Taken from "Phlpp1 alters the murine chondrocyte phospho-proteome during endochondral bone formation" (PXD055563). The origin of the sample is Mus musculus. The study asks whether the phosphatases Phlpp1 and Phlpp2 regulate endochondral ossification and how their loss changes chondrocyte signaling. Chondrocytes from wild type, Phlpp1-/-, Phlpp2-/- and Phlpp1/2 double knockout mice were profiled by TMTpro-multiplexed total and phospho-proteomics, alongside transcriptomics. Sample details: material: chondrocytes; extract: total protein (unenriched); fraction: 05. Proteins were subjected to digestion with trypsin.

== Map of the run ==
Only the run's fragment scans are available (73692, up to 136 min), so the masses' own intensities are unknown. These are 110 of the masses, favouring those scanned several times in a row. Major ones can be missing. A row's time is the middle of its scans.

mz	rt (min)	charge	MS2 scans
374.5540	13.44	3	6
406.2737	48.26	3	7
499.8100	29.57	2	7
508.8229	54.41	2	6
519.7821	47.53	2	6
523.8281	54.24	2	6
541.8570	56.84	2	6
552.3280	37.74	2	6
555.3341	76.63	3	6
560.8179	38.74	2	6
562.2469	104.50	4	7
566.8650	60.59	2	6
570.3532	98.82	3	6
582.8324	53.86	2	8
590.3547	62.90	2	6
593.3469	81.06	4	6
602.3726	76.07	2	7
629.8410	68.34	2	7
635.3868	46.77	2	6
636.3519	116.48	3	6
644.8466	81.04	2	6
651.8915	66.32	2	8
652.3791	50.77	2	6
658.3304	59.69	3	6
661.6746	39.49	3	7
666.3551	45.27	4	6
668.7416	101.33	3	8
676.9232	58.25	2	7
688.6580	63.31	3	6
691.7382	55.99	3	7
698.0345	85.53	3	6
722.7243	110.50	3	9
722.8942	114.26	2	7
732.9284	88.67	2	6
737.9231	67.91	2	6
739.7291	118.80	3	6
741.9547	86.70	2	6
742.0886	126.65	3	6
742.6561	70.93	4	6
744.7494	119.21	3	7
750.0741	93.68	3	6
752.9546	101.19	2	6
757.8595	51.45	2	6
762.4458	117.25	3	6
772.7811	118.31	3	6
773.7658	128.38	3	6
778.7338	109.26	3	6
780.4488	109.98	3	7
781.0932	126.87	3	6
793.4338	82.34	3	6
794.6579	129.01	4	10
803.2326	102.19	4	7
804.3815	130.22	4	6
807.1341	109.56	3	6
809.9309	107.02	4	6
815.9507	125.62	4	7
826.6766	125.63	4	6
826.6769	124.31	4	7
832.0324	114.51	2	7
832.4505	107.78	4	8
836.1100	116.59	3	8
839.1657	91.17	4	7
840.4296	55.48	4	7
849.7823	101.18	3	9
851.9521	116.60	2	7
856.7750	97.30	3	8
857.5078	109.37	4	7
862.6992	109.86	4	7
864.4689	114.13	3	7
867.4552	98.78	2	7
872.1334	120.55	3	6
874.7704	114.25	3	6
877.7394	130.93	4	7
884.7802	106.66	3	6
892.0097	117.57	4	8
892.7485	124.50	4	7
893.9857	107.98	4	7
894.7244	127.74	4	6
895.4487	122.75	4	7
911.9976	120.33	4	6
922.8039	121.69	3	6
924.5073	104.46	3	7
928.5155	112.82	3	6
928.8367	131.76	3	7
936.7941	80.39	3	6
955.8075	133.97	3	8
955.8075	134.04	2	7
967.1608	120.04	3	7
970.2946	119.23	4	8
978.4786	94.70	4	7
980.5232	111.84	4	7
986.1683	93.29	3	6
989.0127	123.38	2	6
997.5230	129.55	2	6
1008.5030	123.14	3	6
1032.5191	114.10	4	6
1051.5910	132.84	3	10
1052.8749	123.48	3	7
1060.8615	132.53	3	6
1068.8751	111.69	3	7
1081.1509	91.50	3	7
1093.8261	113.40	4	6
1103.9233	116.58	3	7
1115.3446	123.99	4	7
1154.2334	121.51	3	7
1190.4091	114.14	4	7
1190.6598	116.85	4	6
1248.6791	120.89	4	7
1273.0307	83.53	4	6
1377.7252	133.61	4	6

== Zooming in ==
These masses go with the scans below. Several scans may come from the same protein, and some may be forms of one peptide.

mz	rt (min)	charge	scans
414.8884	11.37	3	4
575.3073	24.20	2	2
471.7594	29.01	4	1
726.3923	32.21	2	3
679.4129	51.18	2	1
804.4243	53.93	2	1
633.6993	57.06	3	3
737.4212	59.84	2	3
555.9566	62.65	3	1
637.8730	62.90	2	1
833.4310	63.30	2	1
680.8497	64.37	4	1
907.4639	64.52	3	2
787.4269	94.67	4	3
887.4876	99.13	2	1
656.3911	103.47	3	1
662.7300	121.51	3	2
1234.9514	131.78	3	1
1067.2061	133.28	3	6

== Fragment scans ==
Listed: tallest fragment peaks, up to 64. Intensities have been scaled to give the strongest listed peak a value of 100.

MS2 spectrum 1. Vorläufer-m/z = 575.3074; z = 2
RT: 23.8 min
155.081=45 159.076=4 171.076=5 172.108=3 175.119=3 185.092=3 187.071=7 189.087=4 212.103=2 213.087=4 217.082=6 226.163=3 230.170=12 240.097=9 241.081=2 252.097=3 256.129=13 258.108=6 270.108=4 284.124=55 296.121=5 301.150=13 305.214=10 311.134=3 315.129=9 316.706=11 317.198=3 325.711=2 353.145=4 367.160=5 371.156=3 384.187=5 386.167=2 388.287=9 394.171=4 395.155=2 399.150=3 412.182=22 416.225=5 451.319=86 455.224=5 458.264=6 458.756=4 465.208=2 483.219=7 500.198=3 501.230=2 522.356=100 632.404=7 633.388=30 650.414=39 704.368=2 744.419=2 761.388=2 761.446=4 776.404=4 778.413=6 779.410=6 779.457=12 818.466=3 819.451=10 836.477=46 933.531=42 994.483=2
Hits:
1. TDPGEQAK(tmtpro) (0.99)
Peak assignments:
155.081=45 [int PG] 159.076=4 [int GE-CO] 171.076=5 [n/a] 172.108=3 [n/a] 175.119=3 [n/a] 185.092=3 [int DP-CO] 187.071=7 [int GE] 189.087=4 [a2] 212.103=2 [n/a] 213.087=4 [int DP] 217.082=6 [b2] 226.163=3 [n/a] 230.170=12 [n/a] 240.097=9 [int EQ-H2O] 241.081=2 [n/a] 252.097=3 [n/a] 256.129=13 [n/a] 258.108=6 [int EQ] 270.108=4 [int DPG] 284.124=55 [int PGE] 296.121=5 [b3-H2O] 301.150=13 [n/a] 305.214=10 [whole tag] 311.134=3 [n/a] 315.129=9 [int GEQ] 316.706=11 [n/a] 317.198=3 [n/a] 325.711=2 [n/a] 353.145=4 [b4-H2O] 367.160=5 [n/a] 371.156=3 [b4] 384.187=5 [n/a] 386.167=2 [int GEQA] 388.287=9 [n/a] 394.171=4 [n/a] 395.155=2 [n/a] 399.150=3 [int DPGE] 412.182=22 [int PGEQ] 416.225=5 [n/a] 451.319=86 [y1] 455.224=5 [n/a] 458.264=6 [y6-H2O²⁺] 458.756=4 [y6-NH3²⁺] 465.208=2 [n/a] 483.219=7 [int PGEQA] 500.198=3 [b5] 501.230=2 [n/a] 522.356=100 [y2] 632.404=7 [y3-H2O] 633.388=30 [y3-NH3] 650.414=39 [y3] 704.368=2 [n/a] 744.419=2 [n/a] 761.388=2 [n/a] 761.446=4 [y4-H2O] 776.404=4 [n/a] 778.413=6 [n/a] 779.410=6 [n/a] 779.457=12 [y4] 818.466=3 [y5-H2O] 819.451=10 [y5-NH3] 836.477=46 [y5] 933.531=42 [y6] 994.483=2 [n/a]

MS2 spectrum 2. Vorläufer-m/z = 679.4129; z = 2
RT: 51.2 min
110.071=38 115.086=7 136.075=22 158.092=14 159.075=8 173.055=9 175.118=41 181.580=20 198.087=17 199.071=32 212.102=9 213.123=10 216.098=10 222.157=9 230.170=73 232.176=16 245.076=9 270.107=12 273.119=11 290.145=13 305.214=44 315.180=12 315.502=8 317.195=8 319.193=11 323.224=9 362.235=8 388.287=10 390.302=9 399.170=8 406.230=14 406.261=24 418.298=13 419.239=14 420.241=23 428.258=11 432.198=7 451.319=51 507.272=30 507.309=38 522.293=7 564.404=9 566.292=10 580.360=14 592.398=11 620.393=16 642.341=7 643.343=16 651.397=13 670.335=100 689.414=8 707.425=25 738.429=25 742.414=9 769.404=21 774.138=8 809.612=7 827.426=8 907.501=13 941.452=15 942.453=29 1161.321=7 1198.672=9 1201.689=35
Hits:
1. (tmtpro)-TTISAEK(tmtpro) (0.99)
Peak assignments:
110.071=38 [n/a] 115.086=7 [n/a] 136.075=22 [n/a] 158.092=14 [n/a] 159.075=8 [n/a] 173.055=9 [n/a] 175.118=41 [n/a] 181.580=20 [n/a] 198.087=17 [n/a] 199.071=32 [n/a] 212.102=9 [n/a] 213.123=10 [n/a] 216.098=10 [n/a] 222.157=9 [n/a] 230.170=73 [n/a] 232.176=16 [n/a] 245.076=9 [n/a] 270.107=12 [n/a] 273.119=11 [n/a] 290.145=13 [n/a] 305.214=44 [whole tag] 315.180=12 [n/a] 315.502=8 [n/a] 317.195=8 [n/a] 319.193=11 [n/a] 323.224=9 [n/a] 362.235=8 [n/a] 388.287=10 [n/a] 390.302=9 [n/a] 399.170=8 [n/a] 406.230=14 [n/a] 406.261=24 [b1] 418.298=13 [n/a] 419.239=14 [n/a] 420.241=23 [n/a] 428.258=11 [n/a] 432.198=7 [n/a] 451.319=51 [y1] 507.272=30 [n/a] 507.309=38 [b2] 522.293=7 [n/a] 564.404=9 [n/a] 566.292=10 [n/a] 580.360=14 [y2] 592.398=11 [a3] 620.393=16 [b3] 642.341=7 [n/a] 643.343=16 [n/a] 651.397=13 [y3] 670.335=100 [n/a] 689.414=8 [b4-H2O] 707.425=25 [b4] 738.429=25 [y4] 742.414=9 [n/a] 769.404=21 [n/a] 774.138=8 [n/a] 809.612=7 [n/a] 827.426=8 [n/a] 907.501=13 [b6] 941.452=15 [n/a] 942.453=29 [n/a] 1161.321=7 [n/a] 1198.672=9 [n/a] 1201.689=35 [n/a]

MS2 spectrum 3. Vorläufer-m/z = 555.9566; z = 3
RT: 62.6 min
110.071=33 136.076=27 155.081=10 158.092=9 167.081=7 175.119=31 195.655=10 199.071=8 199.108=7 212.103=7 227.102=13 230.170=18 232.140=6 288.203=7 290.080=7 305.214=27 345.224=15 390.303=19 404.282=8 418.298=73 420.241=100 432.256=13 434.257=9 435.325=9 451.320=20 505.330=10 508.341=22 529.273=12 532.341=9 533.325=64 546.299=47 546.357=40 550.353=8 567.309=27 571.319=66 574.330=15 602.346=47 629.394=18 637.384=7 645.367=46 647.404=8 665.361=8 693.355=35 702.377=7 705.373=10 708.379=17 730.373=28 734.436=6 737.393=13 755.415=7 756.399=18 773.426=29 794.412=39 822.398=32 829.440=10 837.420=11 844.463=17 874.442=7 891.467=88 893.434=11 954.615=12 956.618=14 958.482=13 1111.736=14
Hits:
1. (tmtpro)-DIC(cam)EAQVNSLGR (0.99)
Peak assignments:
110.071=33 [n/a] 136.076=27 [n/a] 155.081=10 [n/a] 158.092=9 [y1-NH3] 167.081=7 [n/a] 175.119=31 [y1] 195.655=10 [n/a] 199.071=8 [n/a] 199.108=7 [n/a] 212.103=7 [n/a] 227.102=13 [n/a] 230.170=18 [n/a] 232.140=6 [y2] 288.203=7 [n/a] 290.080=7 [n/a] 305.214=27 [whole tag] 345.224=15 [y3] 390.303=19 [n/a] 404.282=8 [n/a] 418.298=73 [n/a] 420.241=100 [b1] 432.256=13 [y4] 434.257=9 [n/a] 435.325=9 [n/a] 451.320=20 [n/a] 505.330=10 [a2] 508.341=22 [n/a] 529.273=12 [y5-NH3] 532.341=9 [n/a] 533.325=64 [b2] 546.299=47 [y5] 546.357=40 [n/a] 550.353=8 [n/a] 567.309=27 [n/a] 571.319=66 [n/a] 574.330=15 [n/a] 602.346=47 [n/a] 629.394=18 [n/a] 637.384=7 [n/a] 645.367=46 [y6] 647.404=8 [n/a] 665.361=8 [a3] 693.355=35 [b3] 702.377=7 [n/a] 705.373=10 [n/a] 708.379=17 [n/a] 730.373=28 [n/a] 734.436=6 [n/a] 737.393=13 [n/a] 755.415=7 [y7-H2O] 756.399=18 [y7-NH3] 773.426=29 [y7] 794.412=39 [n/a] 822.398=32 [b4] 829.440=10 [n/a] 837.420=11 [n/a] 844.463=17 [y8] 874.442=7 [n/a] 891.467=88 [n/a] 893.434=11 [b5] 954.615=12 [n/a] 956.618=14 [n/a] 958.482=13 [n/a] 1111.736=14 [n/a]
Apparently also in the isolation window: (tmtpro)-IQTQPGYANTLR [z=3] - y2 288.203, b2 546.357, y5 574.330, b3 647.404, y6 737.393, y7 794.412, y8 891.467

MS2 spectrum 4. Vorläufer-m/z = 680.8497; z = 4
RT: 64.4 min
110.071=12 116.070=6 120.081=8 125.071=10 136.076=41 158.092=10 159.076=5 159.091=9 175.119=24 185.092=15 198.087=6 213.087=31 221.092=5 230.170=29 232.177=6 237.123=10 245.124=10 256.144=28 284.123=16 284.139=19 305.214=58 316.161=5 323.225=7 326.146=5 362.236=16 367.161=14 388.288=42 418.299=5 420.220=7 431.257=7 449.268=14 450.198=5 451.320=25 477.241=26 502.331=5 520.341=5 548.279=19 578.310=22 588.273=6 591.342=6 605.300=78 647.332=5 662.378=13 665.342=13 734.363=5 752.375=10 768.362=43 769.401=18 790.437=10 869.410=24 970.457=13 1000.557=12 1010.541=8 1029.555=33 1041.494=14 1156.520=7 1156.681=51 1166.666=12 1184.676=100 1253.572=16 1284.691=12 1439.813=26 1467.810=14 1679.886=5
Hits:
1. (tmtpro)-GSESSK(tmtpro)PWPDATTYGAGSASR (0.99)
Peak assignments:
110.071=12 [n/a] 116.070=6 [n/a] 120.081=8 [n/a] 125.071=10 [n/a] 136.076=41 [immonium Y] 158.092=10 [y1-NH3] 159.076=5 [int SA] 159.091=9 [immonium W] 175.119=24 [y1] 185.092=15 [int PD-CO] 198.087=6 [n/a] 213.087=31 [int PD] 221.092=5 [int YG] 230.170=29 [n/a] 232.177=6 [n/a] 237.123=10 [n/a] 245.124=10 [y2-NH3] 256.144=28 [int PW-CO] 284.123=16 [int PDA] 284.139=19 [int PW] 305.214=58 [whole tag] 316.161=5 [y3-NH3] 323.225=7 [n/a] 326.146=5 [n/a] 362.236=16 [b1] 367.161=14 [n/a] 388.288=42 [n/a] 418.299=5 [n/a] 420.220=7 [y4] 431.257=7 [b2-H2O] 449.268=14 [b2] 450.198=5 [n/a] 451.320=25 [n/a] 477.241=26 [y5] 502.331=5 [int SK(tmtpro)-H2O] 520.341=5 [int SK(tmtpro)] 548.279=19 [y6] 578.310=22 [b3] 588.273=6 [y7-NH3] 591.342=6 [n/a] 605.300=78 [y7] 647.332=5 [b4-H2O] 662.378=13 [n/a] 665.342=13 [b4] 734.363=5 [b5-H2O] 752.375=10 [b5] 768.362=43 [y8] 769.401=18 [n/a] 790.437=10 [n/a] 869.410=24 [y9] 970.457=13 [y10] 1000.557=12 [n/a] 1010.541=8 [n/a] 1029.555=33 [n/a] 1041.494=14 [y11] 1156.520=7 [y12] 1156.681=51 [a6] 1166.666=12 [b6-H2O] 1184.676=100 [b6] 1253.572=16 [y13] 1284.691=12 [n/a] 1439.813=26 [a8] 1467.810=14 [b8] 1679.886=5 [b10]

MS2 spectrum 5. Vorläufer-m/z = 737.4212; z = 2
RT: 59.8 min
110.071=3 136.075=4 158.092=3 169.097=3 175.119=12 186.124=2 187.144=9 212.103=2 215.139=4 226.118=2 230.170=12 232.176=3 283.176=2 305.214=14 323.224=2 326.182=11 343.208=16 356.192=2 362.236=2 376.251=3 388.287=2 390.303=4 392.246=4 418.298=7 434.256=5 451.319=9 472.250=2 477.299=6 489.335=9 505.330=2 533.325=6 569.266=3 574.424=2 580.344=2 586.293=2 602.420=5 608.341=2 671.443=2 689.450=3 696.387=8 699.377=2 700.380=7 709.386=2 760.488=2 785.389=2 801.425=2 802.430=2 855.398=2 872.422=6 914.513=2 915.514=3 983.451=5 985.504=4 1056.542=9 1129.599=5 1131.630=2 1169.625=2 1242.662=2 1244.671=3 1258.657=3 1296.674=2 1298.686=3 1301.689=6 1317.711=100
Hits:
1. (tmtpro)-LAISAQNEPAR (0.99)
Peak assignments:
110.071=3 [n/a] 136.075=4 [n/a] 158.092=3 [y1-NH3] 169.097=3 [n/a] 175.119=12 [y1] 186.124=2 [n/a] 187.144=9 [n/a] 212.103=2 [n/a] 215.139=4 [n/a] 226.118=2 [n/a] 230.170=12 [n/a] 232.176=3 [n/a] 283.176=2 [n/a] 305.214=14 [whole tag] 323.224=2 [n/a] 326.182=11 [y3-NH3] 343.208=16 [y3] 356.192=2 [n/a] 362.236=2 [n/a] 376.251=3 [n/a] 388.287=2 [n/a] 390.303=4 [a1] 392.246=4 [n/a] 418.298=7 [b1] 434.256=5 [n/a] 451.319=9 [n/a] 472.250=2 [y4] 477.299=6 [n/a] 489.335=9 [b2] 505.330=2 [n/a] 533.325=6 [n/a] 569.266=3 [y5-NH3] 574.424=2 [a3] 580.344=2 [n/a] 586.293=2 [y5] 602.420=5 [b3] 608.341=2 [n/a] 671.443=2 [b4-H2O] 689.450=3 [b4] 696.387=8 [n/a] 699.377=2 [n/a] 700.380=7 [n/a] 709.386=2 [n/a] 760.488=2 [b5] 785.389=2 [y7] 801.425=2 [n/a] 802.430=2 [n/a] 855.398=2 [y8-NH3] 872.422=6 [y8] 914.513=2 [n/a] 915.514=3 [n/a] 983.451=5 [n/a] 985.504=4 [y9] 1056.542=9 [y10] 1129.599=5 [n/a] 1131.630=2 [b8] 1169.625=2 [n/a] 1242.662=2 [n/a] 1244.671=3 [n/a] 1258.657=3 [n/a] 1296.674=2 [n/a] 1298.686=3 [n/a] 1301.689=6 [n/a] 1317.711=100 [n/a]

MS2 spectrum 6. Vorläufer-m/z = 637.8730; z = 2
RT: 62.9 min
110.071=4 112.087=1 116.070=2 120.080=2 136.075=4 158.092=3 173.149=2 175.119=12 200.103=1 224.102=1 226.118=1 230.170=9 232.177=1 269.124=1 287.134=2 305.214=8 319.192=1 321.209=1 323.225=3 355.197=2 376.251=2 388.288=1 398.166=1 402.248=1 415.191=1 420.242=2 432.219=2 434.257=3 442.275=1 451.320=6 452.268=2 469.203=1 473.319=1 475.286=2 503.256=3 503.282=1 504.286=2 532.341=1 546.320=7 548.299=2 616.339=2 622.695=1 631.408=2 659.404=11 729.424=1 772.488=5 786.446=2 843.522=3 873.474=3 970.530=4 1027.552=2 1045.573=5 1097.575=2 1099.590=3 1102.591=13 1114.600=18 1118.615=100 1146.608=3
Hits:
1. (tmtpro)-PSGLLAQER (0.99)
Peak assignments:
110.071=4 [n/a] 112.087=1 [immonium R-NH3] 116.070=2 [n/a] 120.080=2 [n/a] 136.075=4 [n/a] 158.092=3 [y1-NH3] 173.149=2 [n/a] 175.119=12 [y1] 200.103=1 [n/a] 224.102=1 [n/a] 226.118=1 [n/a] 230.170=9 [n/a] 232.177=1 [n/a] 269.124=1 [n/a] 287.134=2 [y2-NH3] 305.214=8 [whole tag] 319.192=1 [n/a] 321.209=1 [n/a] 323.225=3 [n/a] 355.197=2 [n/a] 376.251=2 [n/a] 388.288=1 [n/a] 398.166=1 [n/a] 402.248=1 [n/a] 415.191=1 [y3-NH3] 420.242=2 [n/a] 432.219=2 [y3] 434.257=3 [n/a] 442.275=1 [n/a] 451.320=6 [n/a] 452.268=2 [n/a] 469.203=1 [n/a] 473.319=1 [n/a] 475.286=2 [n/a] 503.256=3 [y4] 503.282=1 [n/a] 504.286=2 [n/a] 532.341=1 [n/a] 546.320=7 [b3] 548.299=2 [n/a] 616.339=2 [y5] 622.695=1 [n/a] 631.408=2 [a4] 659.404=11 [b4] 729.424=1 [y6] 772.488=5 [b5] 786.446=2 [y7] 843.522=3 [b6] 873.474=3 [y8] 970.530=4 [n/a] 1027.552=2 [n/a] 1045.573=5 [n/a] 1097.575=2 [n/a] 1099.590=3 [n/a] 1102.591=13 [n/a] 1114.600=18 [n/a] 1118.615=100 [n/a] 1146.608=3 [n/a]

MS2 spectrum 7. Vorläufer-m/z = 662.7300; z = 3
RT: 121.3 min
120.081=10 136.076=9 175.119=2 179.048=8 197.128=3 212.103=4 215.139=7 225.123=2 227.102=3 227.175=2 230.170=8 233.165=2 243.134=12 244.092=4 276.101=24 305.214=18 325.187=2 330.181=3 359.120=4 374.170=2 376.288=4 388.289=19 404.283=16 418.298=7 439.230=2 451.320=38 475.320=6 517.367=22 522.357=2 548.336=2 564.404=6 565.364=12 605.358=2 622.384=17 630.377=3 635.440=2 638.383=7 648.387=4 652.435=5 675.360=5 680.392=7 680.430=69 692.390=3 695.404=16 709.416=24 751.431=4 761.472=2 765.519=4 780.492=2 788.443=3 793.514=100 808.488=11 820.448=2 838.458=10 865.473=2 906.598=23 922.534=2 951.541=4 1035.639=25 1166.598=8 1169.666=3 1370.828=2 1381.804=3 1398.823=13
Hits:
1. (tmtpro)-VLYLLELESGNK(tmtpro) (0.99)
Peak assignments:
120.081=10 [n/a] 136.076=9 [immonium Y] 175.119=2 [n/a] 179.048=8 [n/a] 197.128=3 [n/a] 212.103=4 [n/a] 215.139=7 [int LE-CO] 225.123=2 [int LE-H2O] 227.102=3 [n/a] 227.175=2 [int LL] 230.170=8 [n/a] 233.165=2 [n/a] 243.134=12 [int LE] 244.092=4 [n/a] 276.101=24 [n/a] 305.214=18 [whole tag] 325.187=2 [n/a] 330.181=3 [n/a] 359.120=4 [n/a] 374.170=2 [n/a] 376.288=4 [a1] 388.289=19 [n/a] 404.283=16 [b1] 418.298=7 [n/a] 439.230=2 [n/a] 451.320=38 [y1] 475.320=6 [n/a] 517.367=22 [b2] 522.357=2 [n/a] 548.336=2 [y2-NH3] 564.404=6 [n/a] 565.364=12 [y2] 605.358=2 [y3-NH3] 622.384=17 [y3] 630.377=3 [n/a] 635.440=2 [n/a] 638.383=7 [n/a] 648.387=4 [n/a] 652.435=5 [a3] 675.360=5 [n/a] 680.392=7 [n/a] 680.430=69 [b3] 692.390=3 [y4-NH3] 695.404=16 [n/a] 709.416=24 [y4] 751.431=4 [n/a] 761.472=2 [n/a] 765.519=4 [a4] 780.492=2 [n/a] 788.443=3 [n/a] 793.514=100 [b4] 808.488=11 [n/a] 820.448=2 [y5-H2O] 838.458=10 [y5] 865.473=2 [n/a] 906.598=23 [b5] 922.534=2 [n/a] 951.541=4 [y6] 1035.639=25 [b6] 1166.598=8 [n/a] 1169.666=3 [n/a] 1370.828=2 [n/a] 1381.804=3 [n/a] 1398.823=13 [n/a]

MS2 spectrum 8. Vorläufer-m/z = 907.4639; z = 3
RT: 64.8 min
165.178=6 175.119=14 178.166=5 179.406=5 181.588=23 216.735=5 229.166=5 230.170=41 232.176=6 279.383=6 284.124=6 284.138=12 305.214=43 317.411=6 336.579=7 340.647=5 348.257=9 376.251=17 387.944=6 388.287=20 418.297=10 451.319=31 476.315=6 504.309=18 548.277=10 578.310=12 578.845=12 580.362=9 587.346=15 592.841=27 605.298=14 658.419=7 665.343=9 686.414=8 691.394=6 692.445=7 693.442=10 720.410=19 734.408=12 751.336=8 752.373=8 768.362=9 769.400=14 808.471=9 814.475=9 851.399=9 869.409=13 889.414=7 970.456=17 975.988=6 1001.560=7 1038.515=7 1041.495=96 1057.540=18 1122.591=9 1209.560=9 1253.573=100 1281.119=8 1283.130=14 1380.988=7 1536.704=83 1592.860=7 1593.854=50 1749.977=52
The same neutral mass as scan 4, in a different charge state and at about the same time. Shared peaks include that scan's y1, y6, y7, y8, y9, y10, y11 and y13.
Hits:
1. (tmtpro)-GSESSK(tmtpro)PWPDATTYGAGSASR (0.99)
Peak assignments:
165.178=6 [n/a] 175.119=14 [y1] 178.166=5 [n/a] 179.406=5 [n/a] 181.588=23 [n/a] 216.735=5 [n/a] 229.166=5 [n/a] 230.170=41 [n/a] 232.176=6 [n/a] 279.383=6 [n/a] 284.124=6 [int PDA] 284.138=12 [int PW] 305.214=43 [whole tag] 317.411=6 [n/a] 336.579=7 [n/a] 340.647=5 [n/a] 348.257=9 [n/a] 376.251=17 [n/a] 387.944=6 [n/a] 388.287=20 [n/a] 418.297=10 [n/a] 451.319=31 [n/a] 476.315=6 [n/a] 504.309=18 [n/a] 548.277=10 [y6] 578.310=12 [b3] 578.845=12 [n/a] 580.362=9 [n/a] 587.346=15 [n/a] 592.841=27 [b6²⁺] 605.298=14 [y7] 658.419=7 [n/a] 665.343=9 [b4] 686.414=8 [n/a] 691.394=6 [n/a] 692.445=7 [n/a] 693.442=10 [n/a] 720.410=19 [n/a] 734.408=12 [b8²⁺] 751.336=8 [y8-NH3] 752.373=8 [b5] 768.362=9 [y8] 769.400=14 [n/a] 808.471=9 [n/a] 814.475=9 [n/a] 851.399=9 [y9-H2O] 869.409=13 [y9] 889.414=7 [n/a] 970.456=17 [y10] 975.988=6 [n/a] 1001.560=7 [n/a] 1038.515=7 [n/a] 1041.495=96 [y11] 1057.540=18 [n/a] 1122.591=9 [n/a] 1209.560=9 [n/a] 1253.573=100 [y13] 1281.119=8 [n/a] 1283.130=14 [n/a] 1380.988=7 [n/a] 1536.704=83 [y15] 1592.860=7 [n/a] 1593.854=50 [n/a] 1749.977=52 [n/a]

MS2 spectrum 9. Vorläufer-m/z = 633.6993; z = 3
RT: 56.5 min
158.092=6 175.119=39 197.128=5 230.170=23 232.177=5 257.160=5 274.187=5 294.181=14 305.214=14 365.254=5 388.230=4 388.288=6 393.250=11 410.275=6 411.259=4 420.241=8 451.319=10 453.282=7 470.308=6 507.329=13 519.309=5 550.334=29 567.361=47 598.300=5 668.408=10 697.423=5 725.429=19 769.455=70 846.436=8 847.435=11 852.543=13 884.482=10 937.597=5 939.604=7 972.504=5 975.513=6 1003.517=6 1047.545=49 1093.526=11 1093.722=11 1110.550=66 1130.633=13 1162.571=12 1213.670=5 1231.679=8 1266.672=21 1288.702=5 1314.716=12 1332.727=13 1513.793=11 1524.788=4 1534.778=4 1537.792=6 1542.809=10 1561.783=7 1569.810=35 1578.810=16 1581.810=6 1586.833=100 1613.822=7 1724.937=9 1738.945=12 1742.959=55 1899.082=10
Hits:
1. (tmtpro)-K(tmtpro)DYDTTPPVVR (0.99)
Peak assignments:
158.092=6 [y1-NH3] 175.119=39 [y1] 197.128=5 [n/a] 230.170=23 [n/a] 232.177=5 [n/a] 257.160=5 [y2-NH3] 274.187=5 [y2] 294.181=14 [int PPV] 305.214=14 [whole tag] 365.254=5 [n/a] 388.230=4 [n/a] 388.288=6 [n/a] 393.250=11 [int PPVV] 410.275=6 [n/a] 411.259=4 [n/a] 420.241=8 [n/a] 451.319=10 [n/a] 453.282=7 [y4-NH3] 470.308=6 [y4] 507.329=13 [n/a] 519.309=5 [n/a] 550.334=29 [y5-NH3] 567.361=47 [y5] 598.300=5 [n/a] 668.408=10 [y6] 697.423=5 [n/a] 725.429=19 [n/a] 769.455=70 [y7] 846.436=8 [n/a] 847.435=11 [n/a] 852.543=13 [b2] 884.482=10 [y8] 937.597=5 [n/a] 939.604=7 [n/a] 972.504=5 [n/a] 975.513=6 [n/a] 1003.517=6 [n/a] 1047.545=49 [y9] 1093.526=11 [n/a] 1093.722=11 [n/a] 1110.550=66 [n/a] 1130.633=13 [b4] 1162.571=12 [y10] 1213.670=5 [b5-H2O] 1231.679=8 [b5] 1266.672=21 [n/a] 1288.702=5 [n/a] 1314.716=12 [b6-H2O] 1332.727=13 [b6] 1513.793=11 [n/a] 1524.788=4 [n/a] 1534.778=4 [n/a] 1537.792=6 [n/a] 1542.809=10 [n/a] 1561.783=7 [n/a] 1569.810=35 [n/a] 1578.810=16 [n/a] 1581.810=6 [n/a] 1586.833=100 [n/a] 1613.822=7 [n/a] 1724.937=9 [n/a] 1738.945=12 [n/a] 1742.959=55 [n/a] 1899.082=10 [parent]

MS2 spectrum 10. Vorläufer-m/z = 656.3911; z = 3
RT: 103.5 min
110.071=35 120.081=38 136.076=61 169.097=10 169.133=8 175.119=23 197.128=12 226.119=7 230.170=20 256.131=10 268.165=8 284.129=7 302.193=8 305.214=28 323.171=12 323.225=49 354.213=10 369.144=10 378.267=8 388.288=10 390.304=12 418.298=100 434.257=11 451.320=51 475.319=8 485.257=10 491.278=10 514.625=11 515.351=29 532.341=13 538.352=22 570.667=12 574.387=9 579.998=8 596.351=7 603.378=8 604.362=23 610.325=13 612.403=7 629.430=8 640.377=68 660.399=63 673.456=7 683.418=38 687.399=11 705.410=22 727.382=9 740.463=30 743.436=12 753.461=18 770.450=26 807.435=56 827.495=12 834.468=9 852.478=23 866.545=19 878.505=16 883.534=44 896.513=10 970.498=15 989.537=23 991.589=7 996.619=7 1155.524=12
Hits:
1. (tmtpro)-LPPQSC(cam)LLLPATPVR selected as M+1 (0.99)
Peak assignments:
110.071=35 [n/a] 120.081=38 [n/a] 136.076=61 [n/a] 169.097=10 [n/a] 169.133=8 [n/a] 175.119=23 [y1] 197.128=12 [n/a] 226.119=7 [n/a] 230.170=20 [n/a] 256.131=10 [n/a] 268.165=8 [n/a] 284.129=7 [n/a] 302.193=8 [n/a] 305.214=28 [whole tag] 323.171=12 [int PPQ] 323.225=49 [n/a] 354.213=10 [y3-NH3] 369.144=10 [n/a] 378.267=8 [n/a] 388.288=10 [n/a] 390.304=12 [a1] 418.298=100 [b1] 434.257=11 [n/a] 451.320=51 [n/a] 475.319=8 [n/a] 485.257=10 [n/a] 491.278=10 [n/a] 514.625=11 [n/a] 515.351=29 [b2] 532.341=13 [n/a] 538.352=22 [n/a] 570.667=12 [n/a] 574.387=9 [n/a] 579.998=8 [n/a] 596.351=7 [n/a] 603.378=8 [n/a] 604.362=23 [n/a] 610.325=13 [n/a] 612.403=7 [b3] 629.430=8 [n/a] 640.377=68 [y6] 660.399=63 [n/a] 673.456=7 [n/a] 683.418=38 [n/a] 687.399=11 [n/a] 705.410=22 [n/a] 727.382=9 [n/a] 740.463=30 [b4] 743.436=12 [n/a] 753.461=18 [y7] 770.450=26 [n/a] 807.435=56 [n/a] 827.495=12 [b5] 834.468=9 [n/a] 852.478=23 [n/a] 866.545=19 [y8] 878.505=16 [n/a] 883.534=44 [n/a] 896.513=10 [n/a] 970.498=15 [b6-NH3] 989.537=23 [n/a] 991.589=7 [n/a] 996.619=7 [n/a] 1155.524=12 [n/a]

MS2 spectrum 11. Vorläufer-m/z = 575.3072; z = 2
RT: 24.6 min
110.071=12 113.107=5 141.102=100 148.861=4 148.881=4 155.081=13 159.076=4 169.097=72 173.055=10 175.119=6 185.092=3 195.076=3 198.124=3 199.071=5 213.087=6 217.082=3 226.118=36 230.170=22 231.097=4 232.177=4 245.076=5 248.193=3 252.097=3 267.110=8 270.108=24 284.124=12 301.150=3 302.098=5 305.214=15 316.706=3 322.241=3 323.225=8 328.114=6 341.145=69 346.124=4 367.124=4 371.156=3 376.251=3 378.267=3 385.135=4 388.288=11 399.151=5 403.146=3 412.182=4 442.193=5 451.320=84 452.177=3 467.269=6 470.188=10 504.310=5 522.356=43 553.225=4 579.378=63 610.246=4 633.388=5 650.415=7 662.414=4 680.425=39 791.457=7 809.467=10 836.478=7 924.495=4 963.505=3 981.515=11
Same precursor as scan 1. The peaks in common include scan 1's b2, b4, y1, y2, y3 and y5.
Hits:
1. TDPGEQAK(tmtpro) (0.99)
Peak assignments:
110.071=12 [n/a] 113.107=5 [n/a] 141.102=100 [n/a] 148.861=4 [n/a] 148.881=4 [n/a] 155.081=13 [n/a] 159.076=4 [n/a] 169.097=72 [n/a] 173.055=10 [n/a] 175.119=6 [n/a] 185.092=3 [n/a] 195.076=3 [n/a] 198.124=3 [n/a] 199.071=5 [b2-H2O] 213.087=6 [n/a] 217.082=3 [b2] 226.118=36 [n/a] 230.170=22 [n/a] 231.097=4 [n/a] 232.177=4 [n/a] 245.076=5 [n/a] 248.193=3 [n/a] 252.097=3 [n/a] 267.110=8 [n/a] 270.108=24 [n/a] 284.124=12 [n/a] 301.150=3 [n/a] 302.098=5 [n/a] 305.214=15 [whole tag] 316.706=3 [n/a] 322.241=3 [n/a] 323.225=8 [n/a] 328.114=6 [n/a] 341.145=69 [n/a] 346.124=4 [n/a] 367.124=4 [n/a] 371.156=3 [b4] 376.251=3 [n/a] 378.267=3 [n/a] 385.135=4 [n/a] 388.288=11 [n/a] 399.151=5 [n/a] 403.146=3 [n/a] 412.182=4 [n/a] 442.193=5 [n/a] 451.320=84 [y1] 452.177=3 [n/a] 467.269=6 [y6²⁺] 470.188=10 [n/a] 504.310=5 [n/a] 522.356=43 [y2] 553.225=4 [n/a] 579.378=63 [n/a] 610.246=4 [b6-H2O] 633.388=5 [y3-NH3] 650.415=7 [y3] 662.414=4 [n/a] 680.425=39 [n/a] 791.457=7 [n/a] 809.467=10 [n/a] 836.478=7 [y5] 924.495=4 [n/a] 963.505=3 [n/a] 981.515=11 [n/a]

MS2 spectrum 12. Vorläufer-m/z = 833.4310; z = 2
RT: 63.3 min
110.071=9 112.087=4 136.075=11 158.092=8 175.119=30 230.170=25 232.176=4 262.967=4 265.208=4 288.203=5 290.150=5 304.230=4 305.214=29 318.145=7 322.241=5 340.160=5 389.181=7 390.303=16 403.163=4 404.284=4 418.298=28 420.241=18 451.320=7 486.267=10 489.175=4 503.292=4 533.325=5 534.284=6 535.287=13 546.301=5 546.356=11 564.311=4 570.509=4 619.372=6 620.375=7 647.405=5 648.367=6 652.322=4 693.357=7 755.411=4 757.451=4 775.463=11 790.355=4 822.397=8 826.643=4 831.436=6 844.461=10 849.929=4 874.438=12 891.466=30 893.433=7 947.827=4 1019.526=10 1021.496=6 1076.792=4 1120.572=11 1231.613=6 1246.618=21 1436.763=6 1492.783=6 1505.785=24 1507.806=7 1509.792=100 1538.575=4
The same neutral mass as scan 3, at another charge. Recurring here: that scan's b1, b2, b3, b4, b5, y1, y5 and y8.
Hits:
1. (tmtpro)-DIC(cam)EAQVNSLGR (0.99)
Peak assignments:
110.071=9 [n/a] 112.087=4 [immonium R-NH3] 136.075=11 [n/a] 158.092=8 [y1-NH3] 175.119=30 [y1] 230.170=25 [n/a] 232.176=4 [n/a] 262.967=4 [n/a] 265.208=4 [n/a] 288.203=5 [n/a] 290.150=5 [n/a] 304.230=4 [n/a] 305.214=29 [whole tag] 318.145=7 [n/a] 322.241=5 [n/a] 340.160=5 [n/a] 389.181=7 [n/a] 390.303=16 [n/a] 403.163=4 [int IC(cam)E] 404.284=4 [n/a] 418.298=28 [n/a] 420.241=18 [b1] 451.320=7 [n/a] 486.267=10 [n/a] 489.175=4 [int C(cam)EAQ] 503.292=4 [n/a] 533.325=5 [b2] 534.284=6 [n/a] 535.287=13 [n/a] 546.301=5 [y5] 546.356=11 [n/a] 564.311=4 [n/a] 570.509=4 [n/a] 619.372=6 [n/a] 620.375=7 [n/a] 647.405=5 [n/a] 648.367=6 [n/a] 652.322=4 [n/a] 693.357=7 [b3] 755.411=4 [y7-H2O] 757.451=4 [n/a] 775.463=11 [n/a] 790.355=4 [n/a] 822.397=8 [b4] 826.643=4 [n/a] 831.436=6 [n/a] 844.461=10 [y8] 849.929=4 [n/a] 874.438=12 [n/a] 891.466=30 [n/a] 893.433=7 [b5] 947.827=4 [n/a] 1019.526=10 [n/a] 1021.496=6 [b6] 1076.792=4 [n/a] 1120.572=11 [n/a] 1231.613=6 [n/a] 1246.618=21 [y11] 1436.763=6 [n/a] 1492.783=6 [n/a] 1505.785=24 [n/a] 1507.806=7 [n/a] 1509.792=100 [n/a] 1538.575=4 [n/a]

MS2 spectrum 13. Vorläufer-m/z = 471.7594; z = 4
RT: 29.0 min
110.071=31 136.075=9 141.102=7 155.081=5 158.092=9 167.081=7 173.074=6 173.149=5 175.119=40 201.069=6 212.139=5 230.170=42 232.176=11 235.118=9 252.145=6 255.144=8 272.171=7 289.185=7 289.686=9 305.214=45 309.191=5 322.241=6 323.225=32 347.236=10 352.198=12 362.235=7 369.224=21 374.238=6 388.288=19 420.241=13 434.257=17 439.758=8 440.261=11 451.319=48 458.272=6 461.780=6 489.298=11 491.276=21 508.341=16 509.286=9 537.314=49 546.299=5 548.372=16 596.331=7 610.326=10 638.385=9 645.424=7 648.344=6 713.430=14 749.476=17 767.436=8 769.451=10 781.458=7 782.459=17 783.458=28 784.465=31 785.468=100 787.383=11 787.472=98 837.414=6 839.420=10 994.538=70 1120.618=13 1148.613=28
Hits:
1. (tmtpro)-RPHSPDPGAQPAPPR (0.99)
Peak assignments:
110.071=31 [immonium H] 136.075=9 [n/a] 141.102=7 [n/a] 155.081=5 [n/a] 158.092=9 [y1-NH3] 167.081=7 [n/a] 173.074=6 [n/a] 173.149=5 [n/a] 175.119=40 [y1] 201.069=6 [n/a] 212.139=5 [n/a] 230.170=42 [n/a] 232.176=11 [n/a] 235.118=9 [n/a] 252.145=6 [n/a] 255.144=8 [y2-NH3] 272.171=7 [y2] 289.185=7 [n/a] 289.686=9 [n/a] 305.214=45 [whole tag] 309.191=5 [n/a] 322.241=6 [n/a] 323.225=32 [n/a] 347.236=10 [n/a] 352.198=12 [y3-NH3] 362.235=7 [n/a] 369.224=21 [y3] 374.238=6 [n/a] 388.288=19 [n/a] 420.241=13 [n/a] 434.257=17 [n/a] 439.758=8 [n/a] 440.261=11 [y4] 451.319=48 [n/a] 458.272=6 [n/a] 461.780=6 [n/a] 489.298=11 [n/a] 491.276=21 [n/a] 508.341=16 [n/a] 509.286=9 [n/a] 537.314=49 [y5] 546.299=5 [b7²⁺] 548.372=16 [n/a] 596.331=7 [n/a] 610.326=10 [b9²⁺] 638.385=9 [n/a] 645.424=7 [n/a] 648.344=6 [y6-NH3] 713.430=14 [n/a] 749.476=17 [n/a] 767.436=8 [n/a] 769.451=10 [n/a] 781.458=7 [n/a] 782.459=17 [b4] 783.458=28 [n/a] 784.465=31 [n/a] 785.468=100 [n/a] 787.383=11 [n/a] 787.472=98 [n/a] 837.414=6 [n/a] 839.420=10 [n/a] 994.538=70 [b6] 1120.618=13 [a8] 1148.613=28 [b8]

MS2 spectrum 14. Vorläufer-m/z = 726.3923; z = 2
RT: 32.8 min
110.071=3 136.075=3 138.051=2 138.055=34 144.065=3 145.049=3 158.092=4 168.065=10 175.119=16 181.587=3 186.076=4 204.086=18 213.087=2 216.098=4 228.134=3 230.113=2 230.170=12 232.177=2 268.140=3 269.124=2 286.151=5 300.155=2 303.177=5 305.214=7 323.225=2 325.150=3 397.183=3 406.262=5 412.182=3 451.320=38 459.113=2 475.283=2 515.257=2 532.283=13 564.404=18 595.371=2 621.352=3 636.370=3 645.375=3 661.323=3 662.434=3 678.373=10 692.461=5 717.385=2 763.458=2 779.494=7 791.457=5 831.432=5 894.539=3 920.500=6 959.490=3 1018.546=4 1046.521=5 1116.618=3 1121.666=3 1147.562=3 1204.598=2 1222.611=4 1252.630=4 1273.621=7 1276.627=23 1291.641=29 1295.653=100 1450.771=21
Hits:
1. (tmtpro)-TSQGLETQQR (0.99)
Peak assignments:
110.071=3 [n/a] 136.075=3 [n/a] 138.051=2 [n/a] 138.055=34 [n/a] 144.065=3 [n/a] 145.049=3 [n/a] 158.092=4 [y1-NH3] 168.065=10 [n/a] 175.119=16 [y1] 181.587=3 [n/a] 186.076=4 [n/a] 204.086=18 [n/a] 213.087=2 [n/a] 216.098=4 [n/a] 228.134=3 [n/a] 230.113=2 [n/a] 230.170=12 [n/a] 232.177=2 [n/a] 268.140=3 [n/a] 269.124=2 [n/a] 286.151=5 [y2-NH3] 300.155=2 [n/a] 303.177=5 [y2] 305.214=7 [whole tag] 323.225=2 [n/a] 325.150=3 [n/a] 397.183=3 [n/a] 406.262=5 [b1] 412.182=3 [n/a] 451.320=38 [n/a] 459.113=2 [n/a] 475.283=2 [b2-H2O] 515.257=2 [y4-NH3] 532.283=13 [y4] 564.404=18 [n/a] 595.371=2 [n/a] 621.352=3 [b3] 636.370=3 [n/a] 645.375=3 [n/a] 661.323=3 [y5] 662.434=3 [n/a] 678.373=10 [b4] 692.461=5 [n/a] 717.385=2 [parent-H2O²⁺] 763.458=2 [a5] 779.494=7 [n/a] 791.457=5 [b5] 831.432=5 [y7] 894.539=3 [n/a] 920.500=6 [b6] 959.490=3 [y8] 1018.546=4 [n/a] 1046.521=5 [y9] 1116.618=3 [n/a] 1121.666=3 [n/a] 1147.562=3 [n/a] 1204.598=2 [n/a] 1222.611=4 [n/a] 1252.630=4 [n/a] 1273.621=7 [n/a] 1276.627=23 [n/a] 1291.641=29 [n/a] 1295.653=100 [n/a] 1450.771=21 [n/a]

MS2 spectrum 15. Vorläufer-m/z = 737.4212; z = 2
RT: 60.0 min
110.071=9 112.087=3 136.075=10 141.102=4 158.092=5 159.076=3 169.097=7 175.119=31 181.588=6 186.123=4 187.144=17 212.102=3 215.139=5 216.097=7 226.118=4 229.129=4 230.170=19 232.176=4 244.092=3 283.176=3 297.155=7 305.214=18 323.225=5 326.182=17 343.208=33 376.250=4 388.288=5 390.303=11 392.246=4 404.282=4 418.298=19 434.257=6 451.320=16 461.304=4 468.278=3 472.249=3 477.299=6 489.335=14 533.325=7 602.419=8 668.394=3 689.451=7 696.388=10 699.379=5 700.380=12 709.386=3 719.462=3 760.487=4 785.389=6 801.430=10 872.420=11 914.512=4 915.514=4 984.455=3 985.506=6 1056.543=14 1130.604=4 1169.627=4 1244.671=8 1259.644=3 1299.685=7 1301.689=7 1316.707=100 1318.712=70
Same precursor as scan 5 and at about the same time. The peaks in common include that scan's b5, y1, y3, y4, y7, y8, y9 and y10.
Hits:
1. (tmtpro)-LAISAQNEPAR (0.99)
Peak assignments:
110.071=9 [n/a] 112.087=3 [immonium R-NH3] 136.075=10 [n/a] 141.102=4 [n/a] 158.092=5 [y1-NH3] 159.076=3 [n/a] 169.097=7 [n/a] 175.119=31 [y1] 181.588=6 [n/a] 186.123=4 [n/a] 187.144=17 [n/a] 212.102=3 [n/a] 215.139=5 [n/a] 216.097=7 [n/a] 226.118=4 [n/a] 229.129=4 [y2-NH3] 230.170=19 [n/a] 232.176=4 [n/a] 244.092=3 [n/a] 283.176=3 [n/a] 297.155=7 [n/a] 305.214=18 [whole tag] 323.225=5 [n/a] 326.182=17 [y3-NH3] 343.208=33 [y3] 376.250=4 [n/a] 388.288=5 [n/a] 390.303=11 [a1] 392.246=4 [n/a] 404.282=4 [n/a] 418.298=19 [b1] 434.257=6 [n/a] 451.320=16 [n/a] 461.304=4 [n/a] 468.278=3 [n/a] 472.249=3 [y4] 477.299=6 [n/a] 489.335=14 [b2] 533.325=7 [n/a] 602.419=8 [b3] 668.394=3 [n/a] 689.451=7 [b4] 696.388=10 [n/a] 699.379=5 [n/a] 700.380=12 [n/a] 709.386=3 [n/a] 719.462=3 [n/a] 760.487=4 [b5] 785.389=6 [y7] 801.430=10 [n/a] 872.420=11 [y8] 914.512=4 [n/a] 915.514=4 [n/a] 984.455=3 [n/a] 985.506=6 [y9] 1056.543=14 [y10] 1130.604=4 [n/a] 1169.627=4 [n/a] 1244.671=8 [n/a] 1259.644=3 [n/a] 1299.685=7 [n/a] 1301.689=7 [n/a] 1316.707=100 [n/a] 1318.712=70 [n/a]

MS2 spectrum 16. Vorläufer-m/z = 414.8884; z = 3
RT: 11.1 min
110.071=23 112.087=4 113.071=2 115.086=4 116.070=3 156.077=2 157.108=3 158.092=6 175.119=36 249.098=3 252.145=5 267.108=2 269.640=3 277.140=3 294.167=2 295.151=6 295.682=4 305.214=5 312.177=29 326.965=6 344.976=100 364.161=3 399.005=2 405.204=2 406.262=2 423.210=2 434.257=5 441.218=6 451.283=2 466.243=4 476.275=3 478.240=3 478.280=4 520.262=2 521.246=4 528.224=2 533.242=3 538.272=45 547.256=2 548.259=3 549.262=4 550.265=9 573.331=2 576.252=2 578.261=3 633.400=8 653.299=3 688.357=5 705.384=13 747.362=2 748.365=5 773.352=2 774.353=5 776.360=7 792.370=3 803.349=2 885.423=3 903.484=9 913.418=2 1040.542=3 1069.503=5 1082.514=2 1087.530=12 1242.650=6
Hits:
1. (tmtpro)-ERDPEHR (0.99)
Peak assignments:
110.071=23 [immonium H] 112.087=4 [immonium R-NH3] 113.071=2 [n/a] 115.086=4 [n/a] 116.070=3 [n/a] 156.077=2 [n/a] 157.108=3 [y1-H2O] 158.092=6 [y1-NH3] 175.119=36 [y1] 249.098=3 [int EH-H2O] 252.145=5 [n/a] 267.108=2 [int EH] 269.640=3 [y4²⁺] 277.140=3 [n/a] 294.167=2 [y2-H2O] 295.151=6 [y2-NH3] 295.682=4 [b2²⁺] 305.214=5 [whole tag] 312.177=29 [y2] 326.965=6 [n/a] 344.976=100 [n/a] 364.161=3 [int PEH] 399.005=2 [n/a] 405.204=2 [y6²⁺] 406.262=2 [a1] 423.210=2 [y3-H2O] 434.257=5 [b1] 441.218=6 [y3] 451.283=2 [n/a] 466.243=4 [b5²⁺] 476.275=3 [n/a] 478.240=3 [n/a] 478.280=4 [n/a] 520.262=2 [y4-H2O] 521.246=4 [y4-NH3] 528.224=2 [n/a] 533.242=3 [n/a] 538.272=45 [y4] 547.256=2 [n/a] 548.259=3 [n/a] 549.262=4 [n/a] 550.265=9 [n/a] 573.331=2 [b2-NH3] 576.252=2 [n/a] 578.261=3 [n/a] 633.400=8 [n/a] 653.299=3 [y5] 688.357=5 [b3-NH3] 705.384=13 [b3] 747.362=2 [n/a] 748.365=5 [n/a] 773.352=2 [n/a] 774.353=5 [n/a] 776.360=7 [n/a] 792.370=3 [y6-NH3] 803.349=2 [n/a] 885.423=3 [n/a] 903.484=9 [n/a] 913.418=2 [n/a] 1040.542=3 [n/a] 1069.503=5 [n/a] 1082.514=2 [n/a] 1087.530=12 [n/a] 1242.650=6 [parent]

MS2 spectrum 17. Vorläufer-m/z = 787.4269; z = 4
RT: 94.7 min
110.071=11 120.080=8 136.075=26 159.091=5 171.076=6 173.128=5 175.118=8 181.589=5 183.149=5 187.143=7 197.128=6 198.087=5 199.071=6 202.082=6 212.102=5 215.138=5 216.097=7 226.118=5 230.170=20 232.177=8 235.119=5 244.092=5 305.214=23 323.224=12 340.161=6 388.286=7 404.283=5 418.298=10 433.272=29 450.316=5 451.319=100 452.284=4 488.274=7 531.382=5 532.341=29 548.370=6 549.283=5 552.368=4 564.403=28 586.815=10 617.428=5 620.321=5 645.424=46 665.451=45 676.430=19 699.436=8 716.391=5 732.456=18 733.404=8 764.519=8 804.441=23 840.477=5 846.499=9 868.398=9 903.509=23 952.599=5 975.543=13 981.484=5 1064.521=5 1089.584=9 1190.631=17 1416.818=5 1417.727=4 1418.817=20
Hits:
1. (tmtpro)-QVLSNENTQLNSNN(deam)GYLSTVTIK(tmtpro) (0.65)
2. (tmtpro)-QVLSNENTQLNSN(deam)NGYLSTVTIK(tmtpro) (0.10)
3. (tmtpro)-QVLSNENTQLN(deam)SNNGYLSTVTIK(tmtpro) (0.10)
Peak assignments (best match):
110.071=11 [n/a] 120.080=8 [n/a] 136.075=26 [immonium Y] 159.091=5 [n/a] 171.076=6 [n/a] 173.128=5 [n/a] 175.118=8 [n/a] 181.589=5 [n/a] 183.149=5 [n/a] 187.143=7 [int TI-CO] 197.128=6 [int TI-H2O] 198.087=5 [int NT-H2O] 199.071=6 [n/a] 202.082=6 [int SN] 212.102=5 [n/a] 215.138=5 [int TI] 216.097=7 [int NT] 226.118=5 [n/a] 230.170=20 [n/a] 232.177=8 [n/a] 235.119=5 [n/a] 244.092=5 [int NE] 305.214=23 [whole tag] 323.224=12 [n/a] 340.161=6 [n/a] 388.286=7 [n/a] 404.283=5 [n/a] 418.298=10 [n/a] 433.272=29 [b1] 450.316=5 [n/a] 451.319=100 [y1] 452.284=4 [n/a] 488.274=7 [n/a] 531.382=5 [n/a] 532.341=29 [b2] 548.370=6 [n/a] 549.283=5 [n/a] 552.368=4 [n/a] 564.403=28 [y2] 586.815=10 [n/a] 617.428=5 [a3] 620.321=5 [n/a] 645.424=46 [b3] 665.451=45 [y3] 676.430=19 [n/a] 699.436=8 [n/a] 716.391=5 [n/a] 732.456=18 [b4] 733.404=8 [n/a] 764.519=8 [y4] 804.441=23 [n/a] 840.477=5 [n/a] 846.499=9 [b5] 868.398=9 [n/a] 903.509=23 [n/a] 952.599=5 [y6] 975.543=13 [b6] 981.484=5 [n/a] 1064.521=5 [n/a] 1089.584=9 [b7] 1190.631=17 [b8] 1416.818=5 [n/a] 1417.727=4 [n/a] 1418.817=20 [n/a]

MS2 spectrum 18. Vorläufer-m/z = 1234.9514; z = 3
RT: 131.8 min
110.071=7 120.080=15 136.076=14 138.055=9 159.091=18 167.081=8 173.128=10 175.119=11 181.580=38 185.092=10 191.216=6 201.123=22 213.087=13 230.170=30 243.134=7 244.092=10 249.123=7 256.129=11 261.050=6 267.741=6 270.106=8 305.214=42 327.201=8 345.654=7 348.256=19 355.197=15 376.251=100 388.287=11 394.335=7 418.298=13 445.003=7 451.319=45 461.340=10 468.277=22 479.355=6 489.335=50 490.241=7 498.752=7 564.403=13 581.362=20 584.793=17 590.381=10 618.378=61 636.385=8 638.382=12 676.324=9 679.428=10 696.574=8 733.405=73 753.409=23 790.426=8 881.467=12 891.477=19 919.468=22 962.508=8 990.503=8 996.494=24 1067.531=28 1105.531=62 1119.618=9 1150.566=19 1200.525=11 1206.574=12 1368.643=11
Hits:
1. (tmtpro)-YLGDQDATMSILDISMMTGFSPDVEDLK(tmtpro) selected as M+2 (0.90)
Peak assignments:
110.071=7 [n/a] 120.080=15 [immonium F] 136.076=14 [immonium Y] 138.055=9 [n/a] 159.091=18 [n/a] 167.081=8 [n/a] 173.128=10 [n/a] 175.119=11 [n/a] 181.580=38 [n/a] 185.092=10 [n/a] 191.216=6 [n/a] 201.123=22 [n/a] 213.087=13 [n/a] 230.170=30 [n/a] 243.134=7 [n/a] 244.092=10 [n/a] 249.123=7 [n/a] 256.129=11 [n/a] 261.050=6 [n/a] 267.741=6 [n/a] 270.106=8 [n/a] 305.214=42 [whole tag] 327.201=8 [n/a] 345.654=7 [n/a] 348.256=19 [n/a] 355.197=15 [n/a] 376.251=100 [n/a] 388.287=11 [n/a] 394.335=7 [n/a] 418.298=13 [n/a] 445.003=7 [n/a] 451.319=45 [y1] 461.340=10 [n/a] 468.277=22 [b1] 479.355=6 [n/a] 489.335=50 [n/a] 490.241=7 [n/a] 498.752=7 [n/a] 564.403=13 [y2] 581.362=20 [b2] 584.793=17 [n/a] 590.381=10 [n/a] 618.378=61 [n/a] 636.385=8 [n/a] 638.382=12 [b3] 676.324=9 [n/a] 679.428=10 [y3] 696.574=8 [n/a] 733.405=73 [n/a] 753.409=23 [b4] 790.426=8 [n/a] 881.467=12 [b5] 891.477=19 [n/a] 919.468=22 [n/a] 962.508=8 [n/a] 990.503=8 [n/a] 996.494=24 [b6] 1067.531=28 [b7] 1105.531=62 [n/a] 1119.618=9 [y7] 1150.566=19 [b8-H2O] 1200.525=11 [n/a] 1206.574=12 [n/a] 1368.643=11 [b10-H2O]

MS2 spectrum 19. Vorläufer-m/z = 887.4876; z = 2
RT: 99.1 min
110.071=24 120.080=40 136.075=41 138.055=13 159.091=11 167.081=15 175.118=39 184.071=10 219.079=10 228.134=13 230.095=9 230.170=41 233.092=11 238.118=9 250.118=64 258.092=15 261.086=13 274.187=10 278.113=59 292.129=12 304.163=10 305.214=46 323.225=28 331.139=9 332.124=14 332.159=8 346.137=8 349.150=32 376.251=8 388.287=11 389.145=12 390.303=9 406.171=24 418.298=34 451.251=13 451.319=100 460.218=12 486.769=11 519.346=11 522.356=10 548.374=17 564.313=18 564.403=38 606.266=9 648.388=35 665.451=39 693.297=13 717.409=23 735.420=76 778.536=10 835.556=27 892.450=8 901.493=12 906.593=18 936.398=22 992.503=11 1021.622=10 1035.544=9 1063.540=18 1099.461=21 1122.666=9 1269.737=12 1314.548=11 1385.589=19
Hits:
1. NYAGVFTDAGLTLK(tmtpro) (0.99)
Peak assignments:
110.071=24 [n/a] 120.080=40 [immonium F] 136.075=41 [immonium Y] 138.055=13 [n/a] 159.091=11 [n/a] 167.081=15 [n/a] 175.118=39 [n/a] 184.071=10 [n/a] 219.079=10 [n/a] 228.134=13 [int AGV] 230.095=9 [n/a] 230.170=41 [n/a] 233.092=11 [n/a] 238.118=9 [n/a] 250.118=64 [a2] 258.092=15 [n/a] 261.086=13 [b2-NH3] 274.187=10 [n/a] 278.113=59 [b2] 292.129=12 [int YAG] 304.163=10 [int GVF] 305.214=46 [whole tag] 323.225=28 [n/a] 331.139=9 [b3-H2O] 332.124=14 [b3-NH3] 332.159=8 [n/a] 346.137=8 [n/a] 349.150=32 [b3] 376.251=8 [n/a] 388.287=11 [n/a] 389.145=12 [b4-NH3] 390.303=9 [n/a] 406.171=24 [b4] 418.298=34 [n/a] 451.251=13 [n/a] 451.319=100 [y1] 460.218=12 [n/a] 486.769=11 [n/a] 519.346=11 [n/a] 522.356=10 [n/a] 548.374=17 [n/a] 564.313=18 [n/a] 564.403=38 [y2] 606.266=9 [n/a] 648.388=35 [n/a] 665.451=39 [y3] 693.297=13 [n/a] 717.409=23 [n/a] 735.420=76 [n/a] 778.536=10 [y4] 835.556=27 [y5] 892.450=8 [n/a] 901.493=12 [n/a] 906.593=18 [y6] 936.398=22 [n/a] 992.503=11 [n/a] 1021.622=10 [y7] 1035.544=9 [n/a] 1063.540=18 [n/a] 1099.461=21 [n/a] 1122.666=9 [y8] 1269.737=12 [y9] 1314.548=11 [n/a] 1385.589=19 [n/a]

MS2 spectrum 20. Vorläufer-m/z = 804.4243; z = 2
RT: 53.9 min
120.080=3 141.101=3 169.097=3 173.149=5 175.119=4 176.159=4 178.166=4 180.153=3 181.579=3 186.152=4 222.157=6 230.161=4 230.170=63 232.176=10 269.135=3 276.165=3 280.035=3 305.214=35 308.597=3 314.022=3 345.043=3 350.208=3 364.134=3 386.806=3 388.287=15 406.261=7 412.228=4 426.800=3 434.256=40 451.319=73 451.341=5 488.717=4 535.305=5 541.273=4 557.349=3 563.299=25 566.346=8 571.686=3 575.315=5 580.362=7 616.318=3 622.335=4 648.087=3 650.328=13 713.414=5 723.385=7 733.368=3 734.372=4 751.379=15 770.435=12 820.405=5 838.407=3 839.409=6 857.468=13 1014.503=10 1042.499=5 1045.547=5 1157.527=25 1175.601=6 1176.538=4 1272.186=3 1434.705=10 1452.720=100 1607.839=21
Hits:
1. (tmtpro)-EESTSGFDK(tmtpro) (0.99)
Peak assignments:
120.080=3 [immonium F] 141.101=3 [n/a] 169.097=3 [n/a] 173.149=5 [n/a] 175.119=4 [n/a] 176.159=4 [n/a] 178.166=4 [n/a] 180.153=3 [n/a] 181.579=3 [n/a] 186.152=4 [n/a] 222.157=6 [n/a] 230.161=4 [n/a] 230.170=63 [n/a] 232.176=10 [n/a] 269.135=3 [n/a] 276.165=3 [n/a] 280.035=3 [n/a] 305.214=35 [whole tag] 308.597=3 [n/a] 314.022=3 [n/a] 345.043=3 [n/a] 350.208=3 [n/a] 364.134=3 [n/a] 386.806=3 [n/a] 388.287=15 [n/a] 406.261=7 [a1] 412.228=4 [n/a] 426.800=3 [n/a] 434.256=40 [b1] 451.319=73 [y1] 451.341=5 [n/a] 488.717=4 [n/a] 535.305=5 [a2] 541.273=4 [n/a] 557.349=3 [n/a] 563.299=25 [b2] 566.346=8 [y2] 571.686=3 [n/a] 575.315=5 [n/a] 580.362=7 [n/a] 616.318=3 [n/a] 622.335=4 [a3] 648.087=3 [n/a] 650.328=13 [b3] 713.414=5 [y3] 723.385=7 [a4] 733.368=3 [b4-H2O] 734.372=4 [n/a] 751.379=15 [b4] 770.435=12 [y4] 820.405=5 [b5-H2O] 838.407=3 [b5] 839.409=6 [n/a] 857.468=13 [y5] 1014.503=10 [a7] 1042.499=5 [b7] 1045.547=5 [y7] 1157.527=25 [b8] 1175.601=6 [n/a] 1176.538=4 [n/a] 1272.186=3 [n/a] 1434.705=10 [n/a] 1452.720=100 [n/a] 1607.839=21 [parent]

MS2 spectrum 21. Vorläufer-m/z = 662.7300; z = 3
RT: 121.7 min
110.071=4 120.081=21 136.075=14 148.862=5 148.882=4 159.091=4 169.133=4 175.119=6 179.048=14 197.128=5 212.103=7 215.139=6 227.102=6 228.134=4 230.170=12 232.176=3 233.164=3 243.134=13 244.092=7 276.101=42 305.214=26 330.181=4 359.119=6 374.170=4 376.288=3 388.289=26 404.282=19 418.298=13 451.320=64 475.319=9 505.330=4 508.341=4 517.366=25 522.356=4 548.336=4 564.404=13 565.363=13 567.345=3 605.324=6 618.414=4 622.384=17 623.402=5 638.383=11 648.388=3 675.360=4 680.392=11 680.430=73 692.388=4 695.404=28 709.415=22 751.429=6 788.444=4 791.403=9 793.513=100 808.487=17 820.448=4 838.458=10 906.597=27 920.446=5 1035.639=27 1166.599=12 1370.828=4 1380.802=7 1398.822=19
Same precursor as scan 7 and at about the same time. The peaks in common include that scan's b4, b5, b6, y1, y2, y3, y4 and y5.
Hits:
1. (tmtpro)-VLYLLELESGNK(tmtpro) (0.99)
Peak assignments:
110.071=4 [n/a] 120.081=21 [n/a] 136.075=14 [immonium Y] 148.862=5 [n/a] 148.882=4 [n/a] 159.091=4 [n/a] 169.133=4 [n/a] 175.119=6 [n/a] 179.048=14 [n/a] 197.128=5 [n/a] 212.103=7 [n/a] 215.139=6 [int LE-CO] 227.102=6 [n/a] 228.134=4 [n/a] 230.170=12 [n/a] 232.176=3 [n/a] 233.164=3 [n/a] 243.134=13 [int LE] 244.092=7 [n/a] 276.101=42 [n/a] 305.214=26 [whole tag] 330.181=4 [n/a] 359.119=6 [n/a] 374.170=4 [n/a] 376.288=3 [a1] 388.289=26 [n/a] 404.282=19 [b1] 418.298=13 [n/a] 451.320=64 [y1] 475.319=9 [n/a] 505.330=4 [n/a] 508.341=4 [n/a] 517.366=25 [b2] 522.356=4 [n/a] 548.336=4 [y2-NH3] 564.404=13 [n/a] 565.363=13 [y2] 567.345=3 [n/a] 605.324=6 [n/a] 618.414=4 [n/a] 622.384=17 [y3] 623.402=5 [n/a] 638.383=11 [n/a] 648.388=3 [n/a] 675.360=4 [n/a] 680.392=11 [n/a] 680.430=73 [b3] 692.388=4 [y4-NH3] 695.404=28 [n/a] 709.415=22 [y4] 751.429=6 [n/a] 788.444=4 [n/a] 791.403=9 [n/a] 793.513=100 [b4] 808.487=17 [n/a] 820.448=4 [y5-H2O] 838.458=10 [y5] 906.597=27 [b5] 920.446=5 [n/a] 1035.639=27 [b6] 1166.599=12 [n/a] 1370.828=4 [n/a] 1380.802=7 [n/a] 1398.822=19 [n/a]

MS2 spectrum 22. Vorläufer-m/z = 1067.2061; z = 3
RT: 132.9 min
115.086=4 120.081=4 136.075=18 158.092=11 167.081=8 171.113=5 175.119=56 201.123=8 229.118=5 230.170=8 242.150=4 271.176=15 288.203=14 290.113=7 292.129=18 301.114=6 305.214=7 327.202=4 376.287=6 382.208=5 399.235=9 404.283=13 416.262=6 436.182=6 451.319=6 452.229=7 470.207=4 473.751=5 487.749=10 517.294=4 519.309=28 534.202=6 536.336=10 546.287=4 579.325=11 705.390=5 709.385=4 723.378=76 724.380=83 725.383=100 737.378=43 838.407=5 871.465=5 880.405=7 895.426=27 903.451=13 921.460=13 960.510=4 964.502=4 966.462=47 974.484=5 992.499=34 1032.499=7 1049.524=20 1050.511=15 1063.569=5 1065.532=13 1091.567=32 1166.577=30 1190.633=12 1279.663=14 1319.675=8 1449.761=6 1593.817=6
Hits: unidentified

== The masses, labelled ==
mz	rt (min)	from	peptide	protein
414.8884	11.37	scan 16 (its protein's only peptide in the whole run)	(tmtpro)-ERDPEHR	Vkorc1l1 (rests on one peptide)
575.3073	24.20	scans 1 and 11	TDPGEQAK(tmtpro)	C3 of Bos taurus, a contaminant
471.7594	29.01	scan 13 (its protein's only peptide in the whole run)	(tmtpro)-RPHSPDPGAQPAPPR	Selenon (rests on one peptide)
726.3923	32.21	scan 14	(tmtpro)-TSQGLETQQR	C3 of Bos taurus, a contaminant
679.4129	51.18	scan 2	(tmtpro)-TTISAEK(tmtpro)	Utp20
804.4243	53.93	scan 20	(tmtpro)-EESTSGFDK(tmtpro)	Thrap3
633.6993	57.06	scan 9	(tmtpro)-K(tmtpro)DYDTTPPVVR	C3 of Bos taurus, a contaminant
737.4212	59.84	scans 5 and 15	(tmtpro)-LAISAQNEPAR	Utp20
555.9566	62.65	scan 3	(tmtpro)-DIC(cam)EAQVNSLGR	C3 of Bos taurus, a contaminant
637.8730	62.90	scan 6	(tmtpro)-PSGLLAQER	Thrap3
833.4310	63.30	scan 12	(tmtpro)-DIC(cam)EAQVNSLGR	C3 of Bos taurus, a contaminant
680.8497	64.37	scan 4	(tmtpro)-GSESSK(tmtpro)PWPDATTYGAGSASR	Thrap3
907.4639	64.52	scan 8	(tmtpro)-GSESSK(tmtpro)PWPDATTYGAGSASR	Thrap3
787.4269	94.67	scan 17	(tmtpro)-QVLSNENTQLNSNN(deam)GYLSTVTIK(tmtpro) (uncertain)	C3 of Bos taurus, a contaminant
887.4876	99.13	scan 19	NYAGVFTDAGLTLK(tmtpro)	C3 of Bos taurus, a contaminant
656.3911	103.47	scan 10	(tmtpro)-LPPQSC(cam)LLLPATPVR selected as M+1	Utp20
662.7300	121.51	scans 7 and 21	(tmtpro)-VLYLLELESGNK(tmtpro)	Utp20
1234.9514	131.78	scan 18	(tmtpro)-YLGDQDATMSILDISMMTGFSPDVEDLK(tmtpro) selected as M+2	C3 of Bos taurus, a contaminant
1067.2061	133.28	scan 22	unlabelled	-

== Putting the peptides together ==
- Scans 1, 3, 9, 11, 12, 14, 17, 18 and 19: 7 peptides of Complement C3 (C3, Q2UVX4, Bos taurus), a common contaminant. These scans cover residues 67-89, 477-484, 632-655, 1155-1166, 1243-1253 and 1391-1418 of its 1661 residues.
- Scans 2, 5, 7, 10, 15 and 21: 4 peptides of Small subunit processome component 20 homolog (Utp20, Q5XG71). These scans cover residues 1313-1319, 2053-2067, 2251-2261 and 2563-2574 of its 2788 residues.
- Scans 4, 6, 8 and 20: 3 peptides of Thyroid hormone receptor-associated protein 3 (Thrap3, Q569Z6). These scans cover residues 216-236, 580-588 and 800-808 of its 951 residues.